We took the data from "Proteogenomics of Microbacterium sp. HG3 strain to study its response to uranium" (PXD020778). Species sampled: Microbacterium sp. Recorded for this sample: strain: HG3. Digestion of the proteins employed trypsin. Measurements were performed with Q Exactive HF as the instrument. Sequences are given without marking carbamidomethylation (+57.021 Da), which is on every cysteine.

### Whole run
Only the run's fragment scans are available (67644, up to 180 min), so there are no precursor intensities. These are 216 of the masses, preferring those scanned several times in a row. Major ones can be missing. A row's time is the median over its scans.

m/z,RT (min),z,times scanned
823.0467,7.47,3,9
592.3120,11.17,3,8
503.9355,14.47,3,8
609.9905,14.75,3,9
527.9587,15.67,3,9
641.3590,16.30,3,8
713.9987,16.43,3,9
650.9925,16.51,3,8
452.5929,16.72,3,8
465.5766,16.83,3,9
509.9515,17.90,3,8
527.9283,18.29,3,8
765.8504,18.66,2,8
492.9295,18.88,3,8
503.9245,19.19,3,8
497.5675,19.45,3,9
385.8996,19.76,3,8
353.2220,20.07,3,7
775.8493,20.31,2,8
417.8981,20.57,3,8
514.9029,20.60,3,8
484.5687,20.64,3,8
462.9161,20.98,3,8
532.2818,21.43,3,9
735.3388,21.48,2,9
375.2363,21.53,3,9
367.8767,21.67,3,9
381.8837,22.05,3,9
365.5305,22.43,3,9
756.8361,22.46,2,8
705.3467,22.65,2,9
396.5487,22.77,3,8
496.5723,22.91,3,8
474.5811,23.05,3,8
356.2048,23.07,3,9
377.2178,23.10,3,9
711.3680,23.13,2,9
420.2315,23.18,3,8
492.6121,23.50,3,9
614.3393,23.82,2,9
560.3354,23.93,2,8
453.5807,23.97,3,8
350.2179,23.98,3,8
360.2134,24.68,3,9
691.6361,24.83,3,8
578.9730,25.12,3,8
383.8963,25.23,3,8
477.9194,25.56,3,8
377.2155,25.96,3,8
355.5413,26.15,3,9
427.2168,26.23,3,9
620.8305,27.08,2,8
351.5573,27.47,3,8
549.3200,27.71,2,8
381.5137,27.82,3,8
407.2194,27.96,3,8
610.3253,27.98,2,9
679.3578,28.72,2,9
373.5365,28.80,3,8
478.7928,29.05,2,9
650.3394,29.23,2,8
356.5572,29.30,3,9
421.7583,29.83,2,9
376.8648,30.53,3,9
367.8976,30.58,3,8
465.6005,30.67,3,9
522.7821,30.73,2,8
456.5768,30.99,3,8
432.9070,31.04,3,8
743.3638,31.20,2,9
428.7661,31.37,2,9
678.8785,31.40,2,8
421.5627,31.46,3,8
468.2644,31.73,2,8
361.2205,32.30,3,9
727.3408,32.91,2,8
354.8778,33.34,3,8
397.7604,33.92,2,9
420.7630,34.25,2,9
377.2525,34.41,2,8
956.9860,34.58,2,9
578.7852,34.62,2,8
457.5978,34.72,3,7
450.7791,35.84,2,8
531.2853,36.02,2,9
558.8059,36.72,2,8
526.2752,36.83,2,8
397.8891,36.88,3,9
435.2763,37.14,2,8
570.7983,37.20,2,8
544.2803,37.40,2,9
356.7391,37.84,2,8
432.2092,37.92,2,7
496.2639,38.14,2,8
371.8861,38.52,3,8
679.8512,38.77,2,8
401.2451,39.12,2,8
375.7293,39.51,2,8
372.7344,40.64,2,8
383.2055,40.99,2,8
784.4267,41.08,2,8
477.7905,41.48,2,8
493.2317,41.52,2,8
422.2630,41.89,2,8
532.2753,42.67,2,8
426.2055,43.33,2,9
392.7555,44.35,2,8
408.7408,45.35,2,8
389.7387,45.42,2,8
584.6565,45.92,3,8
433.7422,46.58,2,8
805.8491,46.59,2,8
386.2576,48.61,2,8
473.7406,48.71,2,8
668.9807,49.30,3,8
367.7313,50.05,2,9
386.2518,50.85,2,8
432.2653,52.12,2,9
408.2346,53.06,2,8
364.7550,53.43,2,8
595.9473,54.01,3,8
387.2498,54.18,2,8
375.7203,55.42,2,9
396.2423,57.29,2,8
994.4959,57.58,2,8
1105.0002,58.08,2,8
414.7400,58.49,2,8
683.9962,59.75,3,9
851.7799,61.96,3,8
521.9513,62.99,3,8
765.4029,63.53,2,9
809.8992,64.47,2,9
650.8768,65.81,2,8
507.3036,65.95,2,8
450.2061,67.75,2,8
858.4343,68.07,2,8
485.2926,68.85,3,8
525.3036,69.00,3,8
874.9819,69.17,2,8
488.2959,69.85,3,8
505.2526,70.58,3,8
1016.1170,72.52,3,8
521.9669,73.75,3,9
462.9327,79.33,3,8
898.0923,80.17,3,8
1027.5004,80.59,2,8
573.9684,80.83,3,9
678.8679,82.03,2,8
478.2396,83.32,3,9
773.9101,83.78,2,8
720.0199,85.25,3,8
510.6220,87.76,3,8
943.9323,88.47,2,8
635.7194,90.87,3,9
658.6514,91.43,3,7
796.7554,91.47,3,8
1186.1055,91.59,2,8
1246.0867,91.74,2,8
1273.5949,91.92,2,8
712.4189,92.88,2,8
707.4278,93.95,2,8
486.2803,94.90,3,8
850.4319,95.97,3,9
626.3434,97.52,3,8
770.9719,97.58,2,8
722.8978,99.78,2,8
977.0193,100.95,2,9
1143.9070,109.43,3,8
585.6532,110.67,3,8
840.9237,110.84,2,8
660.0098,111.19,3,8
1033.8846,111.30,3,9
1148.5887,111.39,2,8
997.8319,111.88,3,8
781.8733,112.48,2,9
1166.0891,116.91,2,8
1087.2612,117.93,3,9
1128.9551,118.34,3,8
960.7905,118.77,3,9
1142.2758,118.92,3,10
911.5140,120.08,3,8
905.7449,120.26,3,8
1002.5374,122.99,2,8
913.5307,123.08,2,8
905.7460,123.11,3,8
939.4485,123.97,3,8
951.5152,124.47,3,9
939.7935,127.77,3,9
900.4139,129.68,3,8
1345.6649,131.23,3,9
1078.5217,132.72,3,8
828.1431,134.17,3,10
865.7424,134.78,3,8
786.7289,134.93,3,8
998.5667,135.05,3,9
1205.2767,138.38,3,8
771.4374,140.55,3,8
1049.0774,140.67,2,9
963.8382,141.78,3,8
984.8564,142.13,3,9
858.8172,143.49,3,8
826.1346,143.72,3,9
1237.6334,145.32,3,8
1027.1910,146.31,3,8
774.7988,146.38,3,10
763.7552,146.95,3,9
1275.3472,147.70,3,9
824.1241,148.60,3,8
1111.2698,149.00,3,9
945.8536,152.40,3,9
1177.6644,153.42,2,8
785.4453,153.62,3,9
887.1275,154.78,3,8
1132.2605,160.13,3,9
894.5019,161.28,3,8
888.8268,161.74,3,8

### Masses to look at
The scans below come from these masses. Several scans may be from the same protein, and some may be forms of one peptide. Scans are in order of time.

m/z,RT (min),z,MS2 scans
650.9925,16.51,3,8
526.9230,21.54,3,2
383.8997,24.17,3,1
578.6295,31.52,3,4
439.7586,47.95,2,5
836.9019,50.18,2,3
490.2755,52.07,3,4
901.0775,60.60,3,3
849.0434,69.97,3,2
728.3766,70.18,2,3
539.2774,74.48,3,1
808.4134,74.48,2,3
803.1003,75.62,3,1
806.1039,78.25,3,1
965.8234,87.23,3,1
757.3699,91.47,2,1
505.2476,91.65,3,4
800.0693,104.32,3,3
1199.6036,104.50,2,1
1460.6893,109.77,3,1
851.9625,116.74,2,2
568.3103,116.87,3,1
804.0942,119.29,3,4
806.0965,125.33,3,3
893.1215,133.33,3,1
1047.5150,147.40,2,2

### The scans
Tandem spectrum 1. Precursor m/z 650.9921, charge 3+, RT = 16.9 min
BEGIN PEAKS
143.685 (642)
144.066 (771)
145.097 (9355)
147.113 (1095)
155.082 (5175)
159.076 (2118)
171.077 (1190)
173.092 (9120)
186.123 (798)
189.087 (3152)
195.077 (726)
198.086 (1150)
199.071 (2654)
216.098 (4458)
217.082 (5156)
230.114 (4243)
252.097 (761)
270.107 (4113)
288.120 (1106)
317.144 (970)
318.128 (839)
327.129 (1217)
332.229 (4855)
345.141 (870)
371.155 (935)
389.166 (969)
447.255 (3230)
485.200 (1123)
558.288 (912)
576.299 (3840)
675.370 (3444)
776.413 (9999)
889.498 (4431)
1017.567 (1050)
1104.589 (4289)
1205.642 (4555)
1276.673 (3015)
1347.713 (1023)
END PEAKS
Explained peaks: 147.113 [y1 +K] | 332.229 [y3 +GK] | 447.255 [y4 +D] | 576.299 [y5 +E] | 675.370 [y6 +V] | 776.413 [y7 +T] | 889.498 [y8 +L] | 1017.567 [y9 +Q] | 1104.589 [y10 +S] | 1205.642 [y11 +T] | 1276.673 [y12 +A] | 1347.713 [y13 +A] | 173.092 [b2 +AT] | 288.120 [b3 +D] | 389.166 [b4 +T] | 558.288 [y5-H2O] | 155.082 [b2-H2O] | 270.107 [b3-H2O] | 371.155 [b4-H2O] | 145.097 [a2] | 159.076 [int SA] | 171.077 [int TS-H2O] | 186.123 [int GK] | 189.087 [int TS] | 198.086 [int QS-H2O] | 199.071 [int TD-H2O] | 216.098 [int QS] | 217.082 [int TD] | 230.114 [int TQ] | 317.144 [int TQS] | 318.128 [int TDT] | 327.129 [int DTQ-H2O] | 345.141 [int DTQ]
Top candidate: ATDTQSAATSQLTVEDGKK
How sure: near certain

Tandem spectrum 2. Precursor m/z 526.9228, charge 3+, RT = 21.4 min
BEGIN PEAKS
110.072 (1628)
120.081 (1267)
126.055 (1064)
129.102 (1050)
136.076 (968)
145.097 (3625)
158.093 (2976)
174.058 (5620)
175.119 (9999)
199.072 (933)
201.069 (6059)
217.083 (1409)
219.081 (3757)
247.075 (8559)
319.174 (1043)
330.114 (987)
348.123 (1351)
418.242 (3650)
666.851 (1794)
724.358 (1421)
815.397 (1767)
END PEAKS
Explained peaks: 175.119 [y1 +R] | 418.242 [y4 +TAA] | 666.851 [y12^2] | 724.358 [y13^2 +D] | 247.075 [b2 +MD] | 348.123 [b3 +T] | 158.093 [y1-NH3] | 815.397 [y7-NH3] | 330.114 [b3-H2O] | 219.081 [a2] | 199.072 [int DT-H2O] | 217.083 [int DT]
Top candidate: MDTANLTREETAAR
How sure: very likely
From: Aminopeptidase N (pepN, A0AAD3X676, Microbacterium maritypicum)

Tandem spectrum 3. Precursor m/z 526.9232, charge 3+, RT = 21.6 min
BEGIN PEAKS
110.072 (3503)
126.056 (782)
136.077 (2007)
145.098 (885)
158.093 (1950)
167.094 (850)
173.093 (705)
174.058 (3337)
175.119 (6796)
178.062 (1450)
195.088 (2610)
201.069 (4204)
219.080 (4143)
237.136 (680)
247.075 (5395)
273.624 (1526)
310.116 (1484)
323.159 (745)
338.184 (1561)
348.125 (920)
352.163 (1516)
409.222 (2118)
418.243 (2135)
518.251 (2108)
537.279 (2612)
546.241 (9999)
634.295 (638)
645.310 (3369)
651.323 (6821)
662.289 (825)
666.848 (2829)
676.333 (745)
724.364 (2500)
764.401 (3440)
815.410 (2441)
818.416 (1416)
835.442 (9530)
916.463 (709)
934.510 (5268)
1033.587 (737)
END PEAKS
The same precursor as scan 2 and at about the same time. The peaks in common include scan 2's b2, b3, y1, y4, y12^2 and y13^2.
Explained peaks: 175.119 [y1 +R] | 418.243 [y4 +TAA] | 676.333 [y6 +EE] | 666.848 [y12^2] | 724.364 [y13^2 +D] | 247.075 [b2 +MD] | 348.125 [b3 +T] | 158.093 [y1-NH3] | 815.410 [y7-NH3] | 916.463 [y8-NH3] | 219.080 [a2]
Top candidate: MDTANLTREETAAR
How sure: very likely
From: Aminopeptidase N (pepN, A0AAD3X676, Microbacterium maritypicum)
Probable co-eluting peptide: GHDVHVVALNQAYR [z=3] - 195.088 [b2] | 310.116 [b3] | 338.184 [y2] | 409.222 [y3] | 537.279 [y4] | 546.241 [b5] | 645.310 [b6] | 651.323 [y5] | 835.442 [y7] | 934.510 [y8] | 1033.587 [y9]

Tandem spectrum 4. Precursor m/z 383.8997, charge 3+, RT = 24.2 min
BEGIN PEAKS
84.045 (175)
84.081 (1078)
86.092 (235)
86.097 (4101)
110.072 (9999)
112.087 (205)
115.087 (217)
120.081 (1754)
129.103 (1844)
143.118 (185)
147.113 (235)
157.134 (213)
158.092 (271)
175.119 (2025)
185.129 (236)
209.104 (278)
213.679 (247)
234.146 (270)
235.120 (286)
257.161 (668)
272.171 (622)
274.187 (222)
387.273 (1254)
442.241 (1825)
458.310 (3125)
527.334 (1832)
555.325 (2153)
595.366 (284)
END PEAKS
Explained peaks: 175.119 [y1 +R] | 274.187 [y2 +V] | 387.273 [y3 +L] | 458.310 [y4 +A] | 595.366 [y5 +H] | 442.241 [b4] | 555.325 [b5 +I] | 158.092 [y1-NH3] | 257.161 [y2-NH3] | 157.134 [int AL-CO] | 185.129 [int AL] | 209.104 [int HA] | 86.097 [imm L/I] | 110.072 [imm H] | 112.087 [imm R-NH3]
Top candidate: RLDGIHALVR
How sure: near certain

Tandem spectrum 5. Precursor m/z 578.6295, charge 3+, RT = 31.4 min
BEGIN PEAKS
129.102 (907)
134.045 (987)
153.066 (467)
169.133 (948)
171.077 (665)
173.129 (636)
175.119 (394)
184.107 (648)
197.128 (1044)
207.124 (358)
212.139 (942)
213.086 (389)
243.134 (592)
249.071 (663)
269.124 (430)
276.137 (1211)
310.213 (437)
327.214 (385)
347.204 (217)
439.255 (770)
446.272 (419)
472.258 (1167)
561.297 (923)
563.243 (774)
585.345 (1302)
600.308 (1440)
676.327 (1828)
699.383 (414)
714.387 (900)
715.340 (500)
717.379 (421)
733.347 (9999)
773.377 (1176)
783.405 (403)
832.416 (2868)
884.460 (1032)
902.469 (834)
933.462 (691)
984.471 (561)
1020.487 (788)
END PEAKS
Explained peaks: 134.045 [y1 +D] | 249.071 [y2 +D] | 563.243 [y5 +RGT] | 676.327 [y6 +I] | 733.347 [y7 +G] | 832.416 [y8 +V] | 933.462 [y9 +T] | 1020.487 [y10 +S] | 276.137 [b2 +M[+15.9949]K] | 472.258 [b4 +PV] | 585.345 [b5 +I] | 714.387 [b6 +E] | 902.469 [b8 +ST] | 715.340 [y7-H2O] | 212.139 [b2-CH4SO] | 783.405 [b7-H2O] | 884.460 [b8-H2O] | 169.133 [int PV-CO] | 197.128 [int PV] | 243.134 [int IE] | 310.213 [int PVI] | 327.214 [int GIR] | 439.255 [int PVIE]
Top candidate: M[+15.9949]KPVIESTVGIRGTDD
How sure: near certain

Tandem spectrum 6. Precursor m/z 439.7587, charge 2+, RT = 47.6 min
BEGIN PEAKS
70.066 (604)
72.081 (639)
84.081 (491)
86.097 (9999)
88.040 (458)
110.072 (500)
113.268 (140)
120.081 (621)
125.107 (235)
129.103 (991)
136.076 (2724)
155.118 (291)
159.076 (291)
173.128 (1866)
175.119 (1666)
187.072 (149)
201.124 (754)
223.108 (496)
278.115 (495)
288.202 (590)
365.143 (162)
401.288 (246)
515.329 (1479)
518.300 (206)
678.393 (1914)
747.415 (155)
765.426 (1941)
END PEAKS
Explained peaks: 175.119 [y1 +R] | 288.202 [y2 +L] | 401.288 [y3 +I] | 515.329 [y4 +N] | 678.393 [y5 +Y] | 765.426 [y6 +S] | 201.124 [b2 +LS] | 747.415 [y6-H2O] | 173.128 [a2] | 278.115 [int YN] | 365.143 [int SYN] | 86.097 [imm L/I] | 136.076 [imm Y]
Top candidate: LSYNILR
How sure: near certain
From: Histidine--tRNA ligase (hisS, A0A4Y4BCP7, Microbacterium maritypicum)

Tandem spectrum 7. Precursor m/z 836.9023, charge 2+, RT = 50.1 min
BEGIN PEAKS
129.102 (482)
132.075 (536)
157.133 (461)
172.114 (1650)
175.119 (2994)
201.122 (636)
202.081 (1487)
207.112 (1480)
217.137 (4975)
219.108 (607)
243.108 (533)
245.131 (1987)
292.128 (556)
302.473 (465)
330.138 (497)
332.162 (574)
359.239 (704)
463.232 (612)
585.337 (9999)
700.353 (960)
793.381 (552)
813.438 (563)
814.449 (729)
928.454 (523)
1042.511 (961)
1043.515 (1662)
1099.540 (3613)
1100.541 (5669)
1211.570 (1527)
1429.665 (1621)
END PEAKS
Explained peaks: 175.119 [y1 +R] | 359.239 [y3 +AL] | 585.337 [y5 +PE] | 700.353 [y6 +D] | 813.438 [y7 +I] | 1042.511 [y10 +GGD] | 1099.540 [y11 +G] | 245.131 [b2 +ML] | 332.162 [b3 +S] | 217.137 [a2] | 201.122 [int LS] | 202.081 [int SN] | 243.108 [int NQ] | 330.138 [int SNQ]
Top candidate: MLSNQGGGDIDPEALR
How sure: near certain

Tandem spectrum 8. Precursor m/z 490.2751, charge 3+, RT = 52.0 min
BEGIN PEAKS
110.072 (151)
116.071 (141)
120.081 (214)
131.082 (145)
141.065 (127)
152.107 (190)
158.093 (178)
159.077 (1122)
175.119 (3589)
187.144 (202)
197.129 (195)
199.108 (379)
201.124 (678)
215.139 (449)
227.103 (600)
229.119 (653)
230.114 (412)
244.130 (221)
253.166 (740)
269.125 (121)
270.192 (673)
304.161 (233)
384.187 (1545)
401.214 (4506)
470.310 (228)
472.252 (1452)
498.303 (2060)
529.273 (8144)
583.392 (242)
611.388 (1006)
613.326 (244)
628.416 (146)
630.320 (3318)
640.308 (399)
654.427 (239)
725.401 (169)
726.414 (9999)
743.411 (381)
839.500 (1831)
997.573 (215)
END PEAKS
Explained peaks: 175.119 [y1 +R] | 304.161 [y2 +E] | 401.214 [y3 +P] | 472.252 [y4 +A] | 529.273 [y5 +G] | 630.320 [y6 +T] | 743.411 [y7 +L] | 270.192 [b2 +IR] | 498.303 [b4 +VE] | 611.388 [b5 +L] | 726.414 [b6 +D] | 839.500 [b7 +L] | 997.573 [b9 +TG] | 158.093 [y1-NH3] | 384.187 [y3-NH3] | 725.401 [y7-H2O] | 253.166 [b2-NH3] | 470.310 [a4] | 583.392 [a5] | 131.082 [int TG-CO] | 141.065 [int TG-H2O] | 159.077 [int TG] | 187.144 [int LT-CO] | 197.129 [int LT-H2O] | 199.108 [int PE-CO] | 201.124 [int VE-CO] | 215.139 [int LT] | 227.103 [int PE] | 229.119 [int VE] | 230.114 [int TGA]
Top candidate: IRVELDLTGAPER
How sure: near certain
From: Aminopeptidase N (pepN, A0AAD3X676, Microbacterium maritypicum)

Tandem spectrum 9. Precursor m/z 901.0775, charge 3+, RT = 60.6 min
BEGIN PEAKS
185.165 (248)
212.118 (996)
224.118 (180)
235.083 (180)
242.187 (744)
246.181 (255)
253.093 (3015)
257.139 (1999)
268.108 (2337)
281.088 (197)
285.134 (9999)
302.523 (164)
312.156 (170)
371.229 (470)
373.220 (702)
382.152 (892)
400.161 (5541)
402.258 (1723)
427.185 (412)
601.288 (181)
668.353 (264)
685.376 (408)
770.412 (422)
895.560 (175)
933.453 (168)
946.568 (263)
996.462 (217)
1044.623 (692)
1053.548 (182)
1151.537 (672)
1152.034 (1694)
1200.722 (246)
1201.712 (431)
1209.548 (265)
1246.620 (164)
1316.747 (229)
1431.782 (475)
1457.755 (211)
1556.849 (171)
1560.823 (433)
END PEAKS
Explained peaks: 402.258 [y3 +ARR] | 685.376 [y6 +PAD] | 1151.537 [y19^2] | 285.134 [b2 +FH] | 400.161 [b3 +D] | 668.353 [y6-NH3] | 382.152 [b3-H2O] | 257.139 [a2] | 253.093 [int HD] | 312.156 [int DPV] | 427.185 [int DPVD] | 1152.034 [y19^2+i]
Top candidate: FHDPVDDETYLYTQYEPADARR
How sure: toss-up
From: Aminopeptidase N (pepN, A0AAD3X676, Microbacterium maritypicum), if the peptide is right

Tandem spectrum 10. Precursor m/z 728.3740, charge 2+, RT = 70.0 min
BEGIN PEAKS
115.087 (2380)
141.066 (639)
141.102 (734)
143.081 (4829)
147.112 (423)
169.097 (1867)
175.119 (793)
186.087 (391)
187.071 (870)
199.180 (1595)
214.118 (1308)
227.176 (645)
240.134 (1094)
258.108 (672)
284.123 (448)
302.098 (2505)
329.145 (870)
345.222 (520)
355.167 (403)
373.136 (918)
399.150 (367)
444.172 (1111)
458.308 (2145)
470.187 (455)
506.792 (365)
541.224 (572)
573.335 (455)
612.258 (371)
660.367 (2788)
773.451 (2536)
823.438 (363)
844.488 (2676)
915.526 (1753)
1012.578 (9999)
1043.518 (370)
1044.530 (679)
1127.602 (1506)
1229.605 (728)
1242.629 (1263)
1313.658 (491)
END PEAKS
Explained peaks: 175.119 [y1 +R] | 345.222 [y3 +GL] | 458.308 [y4 +L] | 573.335 [y5 +D] | 660.367 [y6 +S] | 773.451 [y7 +L] | 844.488 [y8 +A] | 915.526 [y9 +A] | 1012.578 [y10 +P] | 506.792 [y10^2] | 1127.602 [y11 +D] | 1242.629 [y12 +D] | 1313.658 [y13 +A] | 143.081 [b2 +AA] | 214.118 [b3 +A] | 329.145 [b4 +D] | 444.172 [b5 +D] | 541.224 [b6 +P] | 612.258 [b7 +A] | 115.087 [a2] | 141.102 [int PA-CO] | 169.097 [int PA] | 187.071 [int AD] | 240.134 [int PAA] | 258.108 [int AAD] | 284.123 [int DPA] | 302.098 [int ADD] | 373.136 [int AADD] | 399.150 [int ADDP]
Top candidate: AAADDPAALSDLGLR
How sure: near certain
From: Histidine--tRNA ligase (hisS, A0A4Y4BCP7, Microbacterium maritypicum)

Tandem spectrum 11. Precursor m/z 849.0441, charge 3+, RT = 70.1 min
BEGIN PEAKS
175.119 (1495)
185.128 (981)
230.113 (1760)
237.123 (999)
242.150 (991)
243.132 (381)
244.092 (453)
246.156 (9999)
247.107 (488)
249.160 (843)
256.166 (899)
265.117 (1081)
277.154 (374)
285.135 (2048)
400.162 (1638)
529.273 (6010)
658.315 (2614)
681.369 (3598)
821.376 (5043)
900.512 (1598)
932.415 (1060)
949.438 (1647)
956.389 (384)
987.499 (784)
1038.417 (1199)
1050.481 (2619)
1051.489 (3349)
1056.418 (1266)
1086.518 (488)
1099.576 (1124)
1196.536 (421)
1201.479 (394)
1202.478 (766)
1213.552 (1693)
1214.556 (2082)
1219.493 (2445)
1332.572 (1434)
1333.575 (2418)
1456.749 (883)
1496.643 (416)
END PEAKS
Explained peaks: 175.119 [y1 +R] | 246.156 [y2 +A] | 529.273 [y5 +PAD] | 658.315 [y6 +E] | 821.376 [y7 +Y] | 949.438 [y8 +Q] | 1050.481 [y9 +T] | 1213.552 [y10 +Y] | 285.135 [b2 +FH] | 400.162 [b3 +D] | 1056.418 [b9] | 1219.493 [b10 +Y] | 1332.572 [b11 +L] | 932.415 [y8-NH3] | 1038.417 [b9-H2O] | 1201.479 [b10-H2O] | 230.113 [int TQ] | 237.123 [int TY-CO] | 247.107 [int TY-H2O] | 249.160 [int YL-CO] | 265.117 [int TY] | 277.154 [int YL] | 1051.489 [y9+i] | 1214.556 [y10+i]
Top candidate: FHDPVDDETYLYTQYEPADAR
How sure: near certain
From: Aminopeptidase N (pepN, A0AAD3X676, Microbacterium maritypicum)

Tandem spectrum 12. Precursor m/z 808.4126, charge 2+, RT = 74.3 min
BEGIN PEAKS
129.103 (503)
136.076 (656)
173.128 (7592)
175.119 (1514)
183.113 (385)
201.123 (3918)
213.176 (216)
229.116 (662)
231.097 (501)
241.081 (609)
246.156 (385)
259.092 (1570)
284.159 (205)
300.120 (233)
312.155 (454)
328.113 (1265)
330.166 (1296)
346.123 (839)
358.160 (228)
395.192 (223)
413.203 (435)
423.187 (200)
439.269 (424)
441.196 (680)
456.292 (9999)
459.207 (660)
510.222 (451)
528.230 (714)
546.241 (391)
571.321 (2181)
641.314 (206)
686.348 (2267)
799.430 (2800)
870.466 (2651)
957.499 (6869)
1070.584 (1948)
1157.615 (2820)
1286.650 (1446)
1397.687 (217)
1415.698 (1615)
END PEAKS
Explained peaks: 175.119 [y1 +R] | 246.156 [y2 +A] | 456.292 [y4 +PL] | 571.321 [y5 +D] | 686.348 [y6 +D] | 799.430 [y7 +I] | 870.466 [y8 +A] | 957.499 [y9 +S] | 1070.584 [y10 +L] | 1157.615 [y11 +S] | 1286.650 [y12 +E] | 1415.698 [y13 +E] | 201.123 [b2 +TV] | 330.166 [b3 +E] | 459.207 [b4 +E] | 546.241 [b5 +S] | 439.269 [y4-NH3] | 1397.687 [y13-H2O] | 183.113 [b2-H2O] | 312.155 [b3-H2O] | 441.196 [b4-H2O] | 528.230 [b5-H2O] | 641.314 [b6-H2O] | 173.128 [a2] | 229.116 [int VE] | 231.097 [int EE-CO] | 241.081 [int EE-H2O] | 259.092 [int EE] | 328.113 [int DDP] | 346.123 [int EES] | 358.160 [int VEE]
Top candidate: TVEESLSAIDDPLAR
How sure: near certain
From: Aminopeptidase N (pepN, A0AAD3X676, Microbacterium maritypicum)

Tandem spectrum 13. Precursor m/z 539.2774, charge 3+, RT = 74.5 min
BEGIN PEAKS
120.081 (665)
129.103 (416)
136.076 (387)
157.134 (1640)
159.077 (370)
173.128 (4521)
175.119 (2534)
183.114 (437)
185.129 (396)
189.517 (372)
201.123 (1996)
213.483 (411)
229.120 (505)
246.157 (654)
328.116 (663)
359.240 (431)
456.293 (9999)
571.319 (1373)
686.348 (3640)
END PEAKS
The same neutral mass as scan 12, in a different charge state and at about the same time. Shared peaks include scan 12's b2, y1, y2, y4, y5 and y6.
Explained peaks: 175.119 [y1 +R] | 246.157 [y2 +A] | 359.240 [y3 +L] | 456.293 [y4 +P] | 571.319 [y5 +D] | 686.348 [y6 +D] | 201.123 [b2 +TV] | 183.114 [b2-H2O] | 173.128 [a2] | 157.134 [int AI-CO] | 159.077 [int SA] | 185.129 [int AI] | 229.120 [int VE] | 328.116 [int DDP]
Top candidate: TVEESLSAIDDPLAR
How sure: near certain
From: Aminopeptidase N (pepN, A0AAD3X676, Microbacterium maritypicum)

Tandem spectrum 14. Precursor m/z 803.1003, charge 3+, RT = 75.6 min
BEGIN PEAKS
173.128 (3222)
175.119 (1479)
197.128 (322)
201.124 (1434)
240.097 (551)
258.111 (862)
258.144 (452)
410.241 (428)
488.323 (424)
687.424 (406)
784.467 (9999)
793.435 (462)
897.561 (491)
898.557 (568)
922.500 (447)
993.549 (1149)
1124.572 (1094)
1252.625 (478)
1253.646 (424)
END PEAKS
Explained peaks: 175.119 [y1 +R] | 488.323 [y4 +LTV] | 687.424 [y6 +AQ] | 784.467 [y7 +P] | 897.561 [y8 +I] | 201.124 [b2 +TV] | 258.144 [b3 +G] | 922.500 [b9] | 993.549 [b10 +A] | 1124.572 [b11 +M] | 1252.625 [b12 +Q] | 173.128 [a2] | 240.097 [int QE-H2O] | 258.111 [int QE] | 410.241 [int QIPA] | 898.557 [y8+i]
Top candidate: TVGVISHVEAMQEQIPAQLTVR with an M+1 precursor
How sure: near certain

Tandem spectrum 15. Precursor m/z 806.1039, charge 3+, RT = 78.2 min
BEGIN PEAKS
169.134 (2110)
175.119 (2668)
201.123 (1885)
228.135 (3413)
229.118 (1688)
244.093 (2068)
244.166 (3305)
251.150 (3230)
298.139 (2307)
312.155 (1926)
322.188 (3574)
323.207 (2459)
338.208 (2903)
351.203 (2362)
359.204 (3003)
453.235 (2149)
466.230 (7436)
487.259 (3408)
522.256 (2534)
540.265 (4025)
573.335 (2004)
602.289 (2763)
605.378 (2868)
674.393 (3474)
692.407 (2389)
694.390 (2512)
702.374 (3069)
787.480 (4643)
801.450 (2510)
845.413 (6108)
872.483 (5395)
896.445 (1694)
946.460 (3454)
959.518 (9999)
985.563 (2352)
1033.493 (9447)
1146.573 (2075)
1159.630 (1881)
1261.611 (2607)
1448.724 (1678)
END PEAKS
Explained peaks: 175.119 [y1 +R] | 359.204 [y3 +PS] | 487.259 [y4 +Q] | 602.289 [y5 +D] | 845.413 [y8 +GSV] | 946.460 [y9 +T] | 1033.493 [y10 +S] | 1146.573 [y11 +I] | 1261.611 [y12 +D] | 251.150 [b2 +IH] | 322.188 [b3 +A] | 605.378 [b6 +IGI] | 692.407 [b7 +S] | 674.393 [b7-H2O] | 787.480 [b8-H2O] | 201.123 [int IS] | 229.118 [int DI] | 244.093 [int DQ] | 312.155 [int PVD] | 351.203 [int PGPV] | 466.230 [int PGPVD]
Top candidate: IHAIGISLPGPVDISTGSVDQPSR
How sure: very likely

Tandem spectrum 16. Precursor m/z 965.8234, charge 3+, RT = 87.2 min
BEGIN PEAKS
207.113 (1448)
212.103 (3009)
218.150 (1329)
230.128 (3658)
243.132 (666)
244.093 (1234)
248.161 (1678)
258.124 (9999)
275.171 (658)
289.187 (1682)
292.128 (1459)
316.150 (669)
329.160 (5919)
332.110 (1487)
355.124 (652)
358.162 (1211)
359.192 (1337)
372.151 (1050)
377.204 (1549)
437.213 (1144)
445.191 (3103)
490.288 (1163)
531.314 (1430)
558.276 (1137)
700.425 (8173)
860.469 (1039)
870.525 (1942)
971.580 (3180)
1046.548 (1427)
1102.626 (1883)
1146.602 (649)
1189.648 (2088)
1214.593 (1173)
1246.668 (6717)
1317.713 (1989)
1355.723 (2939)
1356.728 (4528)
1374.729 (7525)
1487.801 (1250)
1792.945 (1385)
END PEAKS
Explained peaks: 218.150 [y2 +AK] | 289.187 [y3 +A] | 531.314 [y5 +LE] | 860.469 [y8 +ITD] | 1046.548 [y10 +AD] | 1355.723 [y13 +PIV] | 258.124 [b2 +AW] | 329.160 [b3 +A] | 230.128 [a2] | 358.162 [int DLE] | 372.151 [int QQD] | 437.213 [int PTTH] | 1356.728 [y13+i]
Top candidate: AWAYQQDQLPTTHPIVADITDLEAAK
How sure: very likely
From: Aminopeptidase N (pepN, A0AAD3X676, Microbacterium maritypicum)
Probable co-eluting peptide: LSDELGAGSMTGLPIIETK [z=2] - 248.161 [y2] | 316.150 [b3] | 377.204 [y3] | 445.191 [b4] | 490.288 [y4] | 558.276 [b5] | 700.425 [y6] | 870.525 [y8] | 971.580 [y9] | 1189.648 [y11] | 1246.668 [y12] | 1317.713 [y13] | 1374.729 [y14]

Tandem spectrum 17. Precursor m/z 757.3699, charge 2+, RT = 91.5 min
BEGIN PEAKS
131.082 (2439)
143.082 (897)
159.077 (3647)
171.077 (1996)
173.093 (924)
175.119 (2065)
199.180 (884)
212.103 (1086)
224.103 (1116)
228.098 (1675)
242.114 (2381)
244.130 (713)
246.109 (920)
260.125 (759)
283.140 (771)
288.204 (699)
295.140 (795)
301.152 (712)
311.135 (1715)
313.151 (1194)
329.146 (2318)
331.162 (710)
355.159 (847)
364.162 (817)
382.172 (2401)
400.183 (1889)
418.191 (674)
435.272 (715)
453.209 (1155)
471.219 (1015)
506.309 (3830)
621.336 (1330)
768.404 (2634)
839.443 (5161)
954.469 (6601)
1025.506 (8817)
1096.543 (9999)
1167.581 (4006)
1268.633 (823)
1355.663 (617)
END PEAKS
Explained peaks: 175.119 [y1 +R] | 288.204 [y2 +L] | 435.272 [y3 +F] | 506.309 [y4 +A] | 621.336 [y5 +D] | 768.404 [y6 +F] | 839.443 [y7 +A] | 954.469 [y8 +D] | 1025.506 [y9 +A] | 1096.543 [y10 +A] | 1167.581 [y11 +A] | 1268.633 [y12 +T] | 1355.663 [y13 +S] | 159.077 [b2 +SA] | 246.109 [b3 +S] | 418.191 [b5 +TA] | 228.098 [b3-H2O] | 329.146 [b4-H2O] | 400.183 [b5-H2O] | 471.219 [b6-H2O] | 131.082 [a2] | 143.082 [int AA] | 173.093 [int TA] | 242.114 [int AST-H2O] | 244.130 [int TAA] | 260.125 [int AST] | 331.162 [int ASTA]
Top candidate: SASTAAADAFDAFLR
How sure: near certain
From: Histidine--tRNA ligase (hisS, A0A4Y4BCP7, Microbacterium maritypicum)

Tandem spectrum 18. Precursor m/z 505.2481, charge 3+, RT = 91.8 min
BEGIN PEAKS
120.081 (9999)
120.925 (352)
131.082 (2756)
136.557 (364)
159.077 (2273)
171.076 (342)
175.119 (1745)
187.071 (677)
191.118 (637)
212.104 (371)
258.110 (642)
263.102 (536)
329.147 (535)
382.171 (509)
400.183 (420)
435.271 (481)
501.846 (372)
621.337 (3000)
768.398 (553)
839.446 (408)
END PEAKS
Same neutral mass as scan 17, at another charge and at about the same time. Recurring here: scan 17's b2, y1, y3, y5, y6 and y7.
Explained peaks: 175.119 [y1 +R] | 435.271 [y3 +FL] | 621.337 [y5 +DA] | 768.398 [y6 +F] | 839.446 [y7 +A] | 159.077 [b2 +SA] | 329.147 [b4-H2O] | 400.183 [b5-H2O] | 131.082 [a2] | 187.071 [int AD] | 258.110 [int AAD] | 263.102 [int FD] | 120.081 [imm F]
Top candidate: SASTAAADAFDAFLR
How sure: very likely
From: Histidine--tRNA ligase (hisS, A0A4Y4BCP7, Microbacterium maritypicum)

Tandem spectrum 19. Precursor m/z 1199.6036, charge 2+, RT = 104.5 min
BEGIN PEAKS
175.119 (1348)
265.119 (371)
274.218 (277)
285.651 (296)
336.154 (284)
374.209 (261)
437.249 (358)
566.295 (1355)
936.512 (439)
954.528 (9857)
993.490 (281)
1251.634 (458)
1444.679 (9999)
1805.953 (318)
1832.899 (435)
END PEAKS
Explained peaks: 175.119 [y1 +R] | 437.249 [y3 +YV] | 566.295 [y4 +E] | 1444.679 [y12] | 954.528 [b8] | 1832.899 [b16] | 936.512 [b8-H2O]
Top candidate: ERVELLVDPGSFVEFDEYVR
How sure: toss-up

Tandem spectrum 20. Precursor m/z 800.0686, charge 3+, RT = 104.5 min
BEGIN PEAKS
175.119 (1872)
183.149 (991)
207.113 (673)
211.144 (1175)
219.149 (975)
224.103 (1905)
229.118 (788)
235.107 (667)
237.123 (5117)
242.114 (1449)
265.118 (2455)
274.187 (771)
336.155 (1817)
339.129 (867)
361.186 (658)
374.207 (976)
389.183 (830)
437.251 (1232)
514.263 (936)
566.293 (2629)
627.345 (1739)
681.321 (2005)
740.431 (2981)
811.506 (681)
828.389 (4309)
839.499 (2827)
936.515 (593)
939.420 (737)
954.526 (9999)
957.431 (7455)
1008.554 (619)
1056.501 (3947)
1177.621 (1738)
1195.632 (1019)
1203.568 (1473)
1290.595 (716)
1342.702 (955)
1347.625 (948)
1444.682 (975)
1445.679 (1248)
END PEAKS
Explained peaks: 175.119 [y1 +R] | 274.187 [y2 +V] | 437.251 [y3 +Y] | 566.293 [y4 +E] | 681.321 [y5 +D] | 828.389 [y6 +F] | 957.431 [y7 +E] | 1056.501 [y8 +V] | 1203.568 [y9 +F] | 1290.595 [y10 +S] | 1347.625 [y11 +G] | 1444.682 [y12 +P] | 514.263 [b4] | 627.345 [b5 +L] | 740.431 [b6 +L] | 839.499 [b7 +V] | 954.526 [b8 +D] | 1195.632 [b11 +PGS] | 1342.702 [b12 +F] | 939.420 [y7-H2O] | 936.515 [b8-H2O] | 1177.621 [b11-H2O] | 811.506 [a7] | 207.113 [int SF-CO] | 224.103 [int PGS-H2O] | 229.118 [int VE] | 235.107 [int SF] | 242.114 [int PGS] | 389.183 [int PGSF] | 1445.679 [y12+i]
Top candidate: ERVELLVDPGSFVEFDEYVR
How sure: near certain

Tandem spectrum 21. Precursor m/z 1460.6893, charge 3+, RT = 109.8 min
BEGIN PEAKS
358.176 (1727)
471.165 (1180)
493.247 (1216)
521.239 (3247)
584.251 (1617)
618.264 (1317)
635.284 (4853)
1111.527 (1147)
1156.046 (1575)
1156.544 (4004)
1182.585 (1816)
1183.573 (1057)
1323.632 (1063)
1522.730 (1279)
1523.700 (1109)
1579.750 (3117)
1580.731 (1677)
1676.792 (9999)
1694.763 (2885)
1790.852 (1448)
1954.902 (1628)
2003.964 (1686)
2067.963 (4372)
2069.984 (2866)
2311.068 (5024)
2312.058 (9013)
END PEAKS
Explained peaks: no assignments
Top candidate: unassigned

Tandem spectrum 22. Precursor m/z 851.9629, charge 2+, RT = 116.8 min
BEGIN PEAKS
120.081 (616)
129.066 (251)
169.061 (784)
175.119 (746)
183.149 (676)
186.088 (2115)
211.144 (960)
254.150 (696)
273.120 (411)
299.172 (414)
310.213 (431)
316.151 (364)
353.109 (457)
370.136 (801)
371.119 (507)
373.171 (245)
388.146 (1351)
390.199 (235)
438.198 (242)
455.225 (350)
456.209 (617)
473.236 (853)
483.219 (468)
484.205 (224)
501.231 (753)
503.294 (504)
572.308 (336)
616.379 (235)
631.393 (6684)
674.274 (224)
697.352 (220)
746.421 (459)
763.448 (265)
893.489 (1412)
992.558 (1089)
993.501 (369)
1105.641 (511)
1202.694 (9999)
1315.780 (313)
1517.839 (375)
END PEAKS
Explained peaks: 175.119 [y1 +R] | 631.393 [y5] | 746.421 [y6 +D] | 893.489 [y7 +F] | 992.558 [y8 +V] | 1105.641 [y9 +L] | 1202.694 [y10 +P] | 1315.780 [y11 +I] | 1517.839 [y13 +SD] | 186.088 [b2 +GQ] | 273.120 [b3 +S] | 388.146 [b4 +D] | 501.231 [b5 +I] | 169.061 [b2-NH3] | 370.136 [b4-H2O] | 371.119 [b4-NH3] | 483.219 [b5-H2O] | 484.205 [b5-NH3] | 473.236 [a5] | 183.149 [int IP-CO] | 211.144 [int IP] | 310.213 [int PLV] | 316.151 [int SDI] | 572.308 [int PLVFD] | 120.081 [imm F]
Top candidate: GQSDIPLVFDPFLVR
How sure: near certain
From: Histidine--tRNA ligase (hisS, A0A4Y4BCP7, Microbacterium maritypicum)
Probable co-eluting peptide: TGQESGNPAAVFDGDLDDFISAGIR [z=3] - 503.294 [y5] | 616.379 [y6] | 674.274 [b7] | 763.448 [y7] | 993.501 [y9]

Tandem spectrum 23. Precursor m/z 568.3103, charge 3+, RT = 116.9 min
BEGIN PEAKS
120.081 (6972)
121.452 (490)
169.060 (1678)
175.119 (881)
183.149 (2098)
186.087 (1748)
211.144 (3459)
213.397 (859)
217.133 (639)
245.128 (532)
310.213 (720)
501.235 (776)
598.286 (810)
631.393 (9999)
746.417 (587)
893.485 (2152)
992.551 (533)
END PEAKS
The same neutral mass as scan 22, in a different charge state and at about the same time. The peaks in common include scan 22's b2, b5, y1, y5, y6, y7 and y8.
Explained peaks: 175.119 [y1 +R] | 631.393 [y5] | 746.417 [y6 +D] | 893.485 [y7 +F] | 992.551 [y8 +V] | 186.087 [b2 +GQ] | 501.235 [b5 +SDI] | 598.286 [b6 +P] | 169.060 [b2-NH3] | 245.128 [a3] | 183.149 [int IP-CO] | 211.144 [int IP] | 310.213 [int PLV] | 120.081 [imm F]
Top candidate: GQSDIPLVFDPFLVR
How sure: near certain
From: Histidine--tRNA ligase (hisS, A0A4Y4BCP7, Microbacterium maritypicum)

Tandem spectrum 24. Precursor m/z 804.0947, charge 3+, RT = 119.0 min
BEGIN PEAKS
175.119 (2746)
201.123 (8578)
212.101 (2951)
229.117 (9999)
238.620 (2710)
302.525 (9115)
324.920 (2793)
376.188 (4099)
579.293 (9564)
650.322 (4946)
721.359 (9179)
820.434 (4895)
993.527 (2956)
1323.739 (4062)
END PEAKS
Explained peaks: 175.119 [y1 +R] | 579.293 [y5] | 650.322 [y6 +A] | 721.359 [y7 +A] | 820.434 [y8 +V] | 229.117 [b2 +VE] | 376.188 [b3 +F] | 201.123 [a2]
Top candidate: VEFAPTLPISSYITAVAAGPYSR
How sure: very likely
From: Aminopeptidase N (pepN, A0AAD3X676, Microbacterium maritypicum)

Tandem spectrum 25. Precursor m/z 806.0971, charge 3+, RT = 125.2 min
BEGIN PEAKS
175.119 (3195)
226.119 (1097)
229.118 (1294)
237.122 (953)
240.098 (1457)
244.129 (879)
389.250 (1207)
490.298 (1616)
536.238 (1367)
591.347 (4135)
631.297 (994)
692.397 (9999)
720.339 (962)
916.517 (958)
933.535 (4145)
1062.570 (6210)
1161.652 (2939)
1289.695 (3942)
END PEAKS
Explained peaks: 175.119 [y1 +R] | 631.297 [y12^2] | 692.397 [b7] | 226.119 [int GSV-H2O] | 244.129 [int GSV]
Top candidate: IHAIGISLPGPVDISTGSVDQPSR
How sure: toss-up

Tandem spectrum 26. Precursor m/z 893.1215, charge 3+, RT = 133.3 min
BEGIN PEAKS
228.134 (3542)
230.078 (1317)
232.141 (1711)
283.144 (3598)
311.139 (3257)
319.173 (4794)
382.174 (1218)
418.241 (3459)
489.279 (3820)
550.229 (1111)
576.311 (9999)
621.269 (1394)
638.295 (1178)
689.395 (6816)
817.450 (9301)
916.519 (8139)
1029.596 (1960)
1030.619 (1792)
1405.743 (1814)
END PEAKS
Explained peaks: 232.141 [y2 +GR] | 319.173 [y3 +S] | 418.241 [y4 +V] | 489.279 [y5 +A] | 576.311 [y6 +S] | 689.395 [y7 +L] | 817.450 [y8 +Q] | 916.519 [y9 +V] | 1029.596 [y10 +L] | 1405.743 [y13 +NDF] | 311.139 [b2 +YF] | 382.174 [b3 +A] | 638.295 [b6 +ANA] | 550.229 [b5-NH3] | 621.269 [b6-NH3] | 283.144 [a2] | 228.134 [int LN] | 230.078 [int ND]
Top candidate: YFAANAFGNTTLNDFLVQLSAVSGR with an M+1 precursor
How sure: very likely

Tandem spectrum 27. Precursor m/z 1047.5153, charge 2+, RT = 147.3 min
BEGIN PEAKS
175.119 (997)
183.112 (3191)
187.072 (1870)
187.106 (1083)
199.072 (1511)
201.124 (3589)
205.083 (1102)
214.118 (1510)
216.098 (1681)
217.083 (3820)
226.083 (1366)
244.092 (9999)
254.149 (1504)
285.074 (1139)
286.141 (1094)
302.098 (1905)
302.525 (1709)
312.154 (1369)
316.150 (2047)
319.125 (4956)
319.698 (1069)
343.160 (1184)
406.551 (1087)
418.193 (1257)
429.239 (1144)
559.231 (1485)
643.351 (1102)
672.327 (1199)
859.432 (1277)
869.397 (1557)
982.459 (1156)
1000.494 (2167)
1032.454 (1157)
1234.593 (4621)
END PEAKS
Explained peaks: 205.083 [y2 +EG] | 319.125 [y3 +N] | 418.193 [y4 +V] | 201.124 [b2 +LS] | 1000.494 [b10] | 1234.593 [b12 +YA] | 187.072 [y2-H2O] | 302.098 [y3-NH3] | 183.112 [b2-H2O] | 254.149 [b3-H2O] | 869.397 [b9-H2O] | 199.072 [int SE-H2O] | 214.118 [int VN] | 216.098 [int NE-CO] | 217.083 [int SE] | 226.083 [int NE-H2O] | 244.092 [int NE] | 316.150 [int SEV] | 343.160 [int EVN]
Top candidate: LSAAQTADELYALLSEVNEG
How sure: very likely

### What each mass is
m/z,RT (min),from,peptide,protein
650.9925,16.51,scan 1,ATDTQSAATSQLTVEDGKK,-
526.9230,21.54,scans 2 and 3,MDTANLTREETAAR,pepN
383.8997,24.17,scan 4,RLDGIHALVR,-
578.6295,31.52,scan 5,M[+15.9949]KPVIESTVGIRGTDD,-
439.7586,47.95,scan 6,LSYNILR,hisS
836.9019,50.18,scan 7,MLSNQGGGDIDPEALR,-
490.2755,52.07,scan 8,IRVELDLTGAPER,pepN
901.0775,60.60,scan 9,FHDPVDDETYLYTQYEPADARR (uncertain),"pepN, if the peptide is right"
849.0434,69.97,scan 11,FHDPVDDETYLYTQYEPADAR,pepN
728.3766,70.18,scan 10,AAADDPAALSDLGLR,hisS
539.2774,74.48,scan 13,TVEESLSAIDDPLAR,pepN
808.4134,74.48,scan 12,TVEESLSAIDDPLAR,pepN
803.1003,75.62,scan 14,TVGVISHVEAMQEQIPAQLTVR with an M+1 precursor,-
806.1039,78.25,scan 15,IHAIGISLPGPVDISTGSVDQPSR,-
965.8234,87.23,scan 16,AWAYQQDQLPTTHPIVADITDLEAAK,pepN
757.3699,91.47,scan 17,SASTAAADAFDAFLR,hisS
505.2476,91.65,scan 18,SASTAAADAFDAFLR,hisS
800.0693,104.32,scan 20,ERVELLVDPGSFVEFDEYVR,-
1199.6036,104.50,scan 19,ERVELLVDPGSFVEFDEYVR (uncertain),-
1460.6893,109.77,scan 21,not assigned,-
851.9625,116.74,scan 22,GQSDIPLVFDPFLVR,hisS
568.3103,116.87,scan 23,GQSDIPLVFDPFLVR,hisS
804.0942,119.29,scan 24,VEFAPTLPISSYITAVAAGPYSR,pepN
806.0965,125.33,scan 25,IHAIGISLPGPVDISTGSVDQPSR (only a guess),-
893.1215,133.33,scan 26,YFAANAFGNTTLNDFLVQLSAVSGR with an M+1 precursor,-
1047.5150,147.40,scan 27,LSAAQTADELYALLSEVNEG,-

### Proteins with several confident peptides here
- Scans 2, 3, 8, 11, 12, 13, 16 and 24: 6 peptides of Aminopeptidase N (pepN, A0AAD3X676, Microbacterium maritypicum). These scans cover residues 1-14, 23-35, 112-132, 177-199, 352-377 and 535-549 of its 829 residues. Scan 9 may belong here too.
- Scans 6, 10, 17, 18, 22 and 23: 4 peptides of Histidine--tRNA ligase (hisS, A0A4Y4BCP7, Microbacterium maritypicum). These scans cover residues 62-68, 78-92, 221-235 and 278-292 of its 425 residues.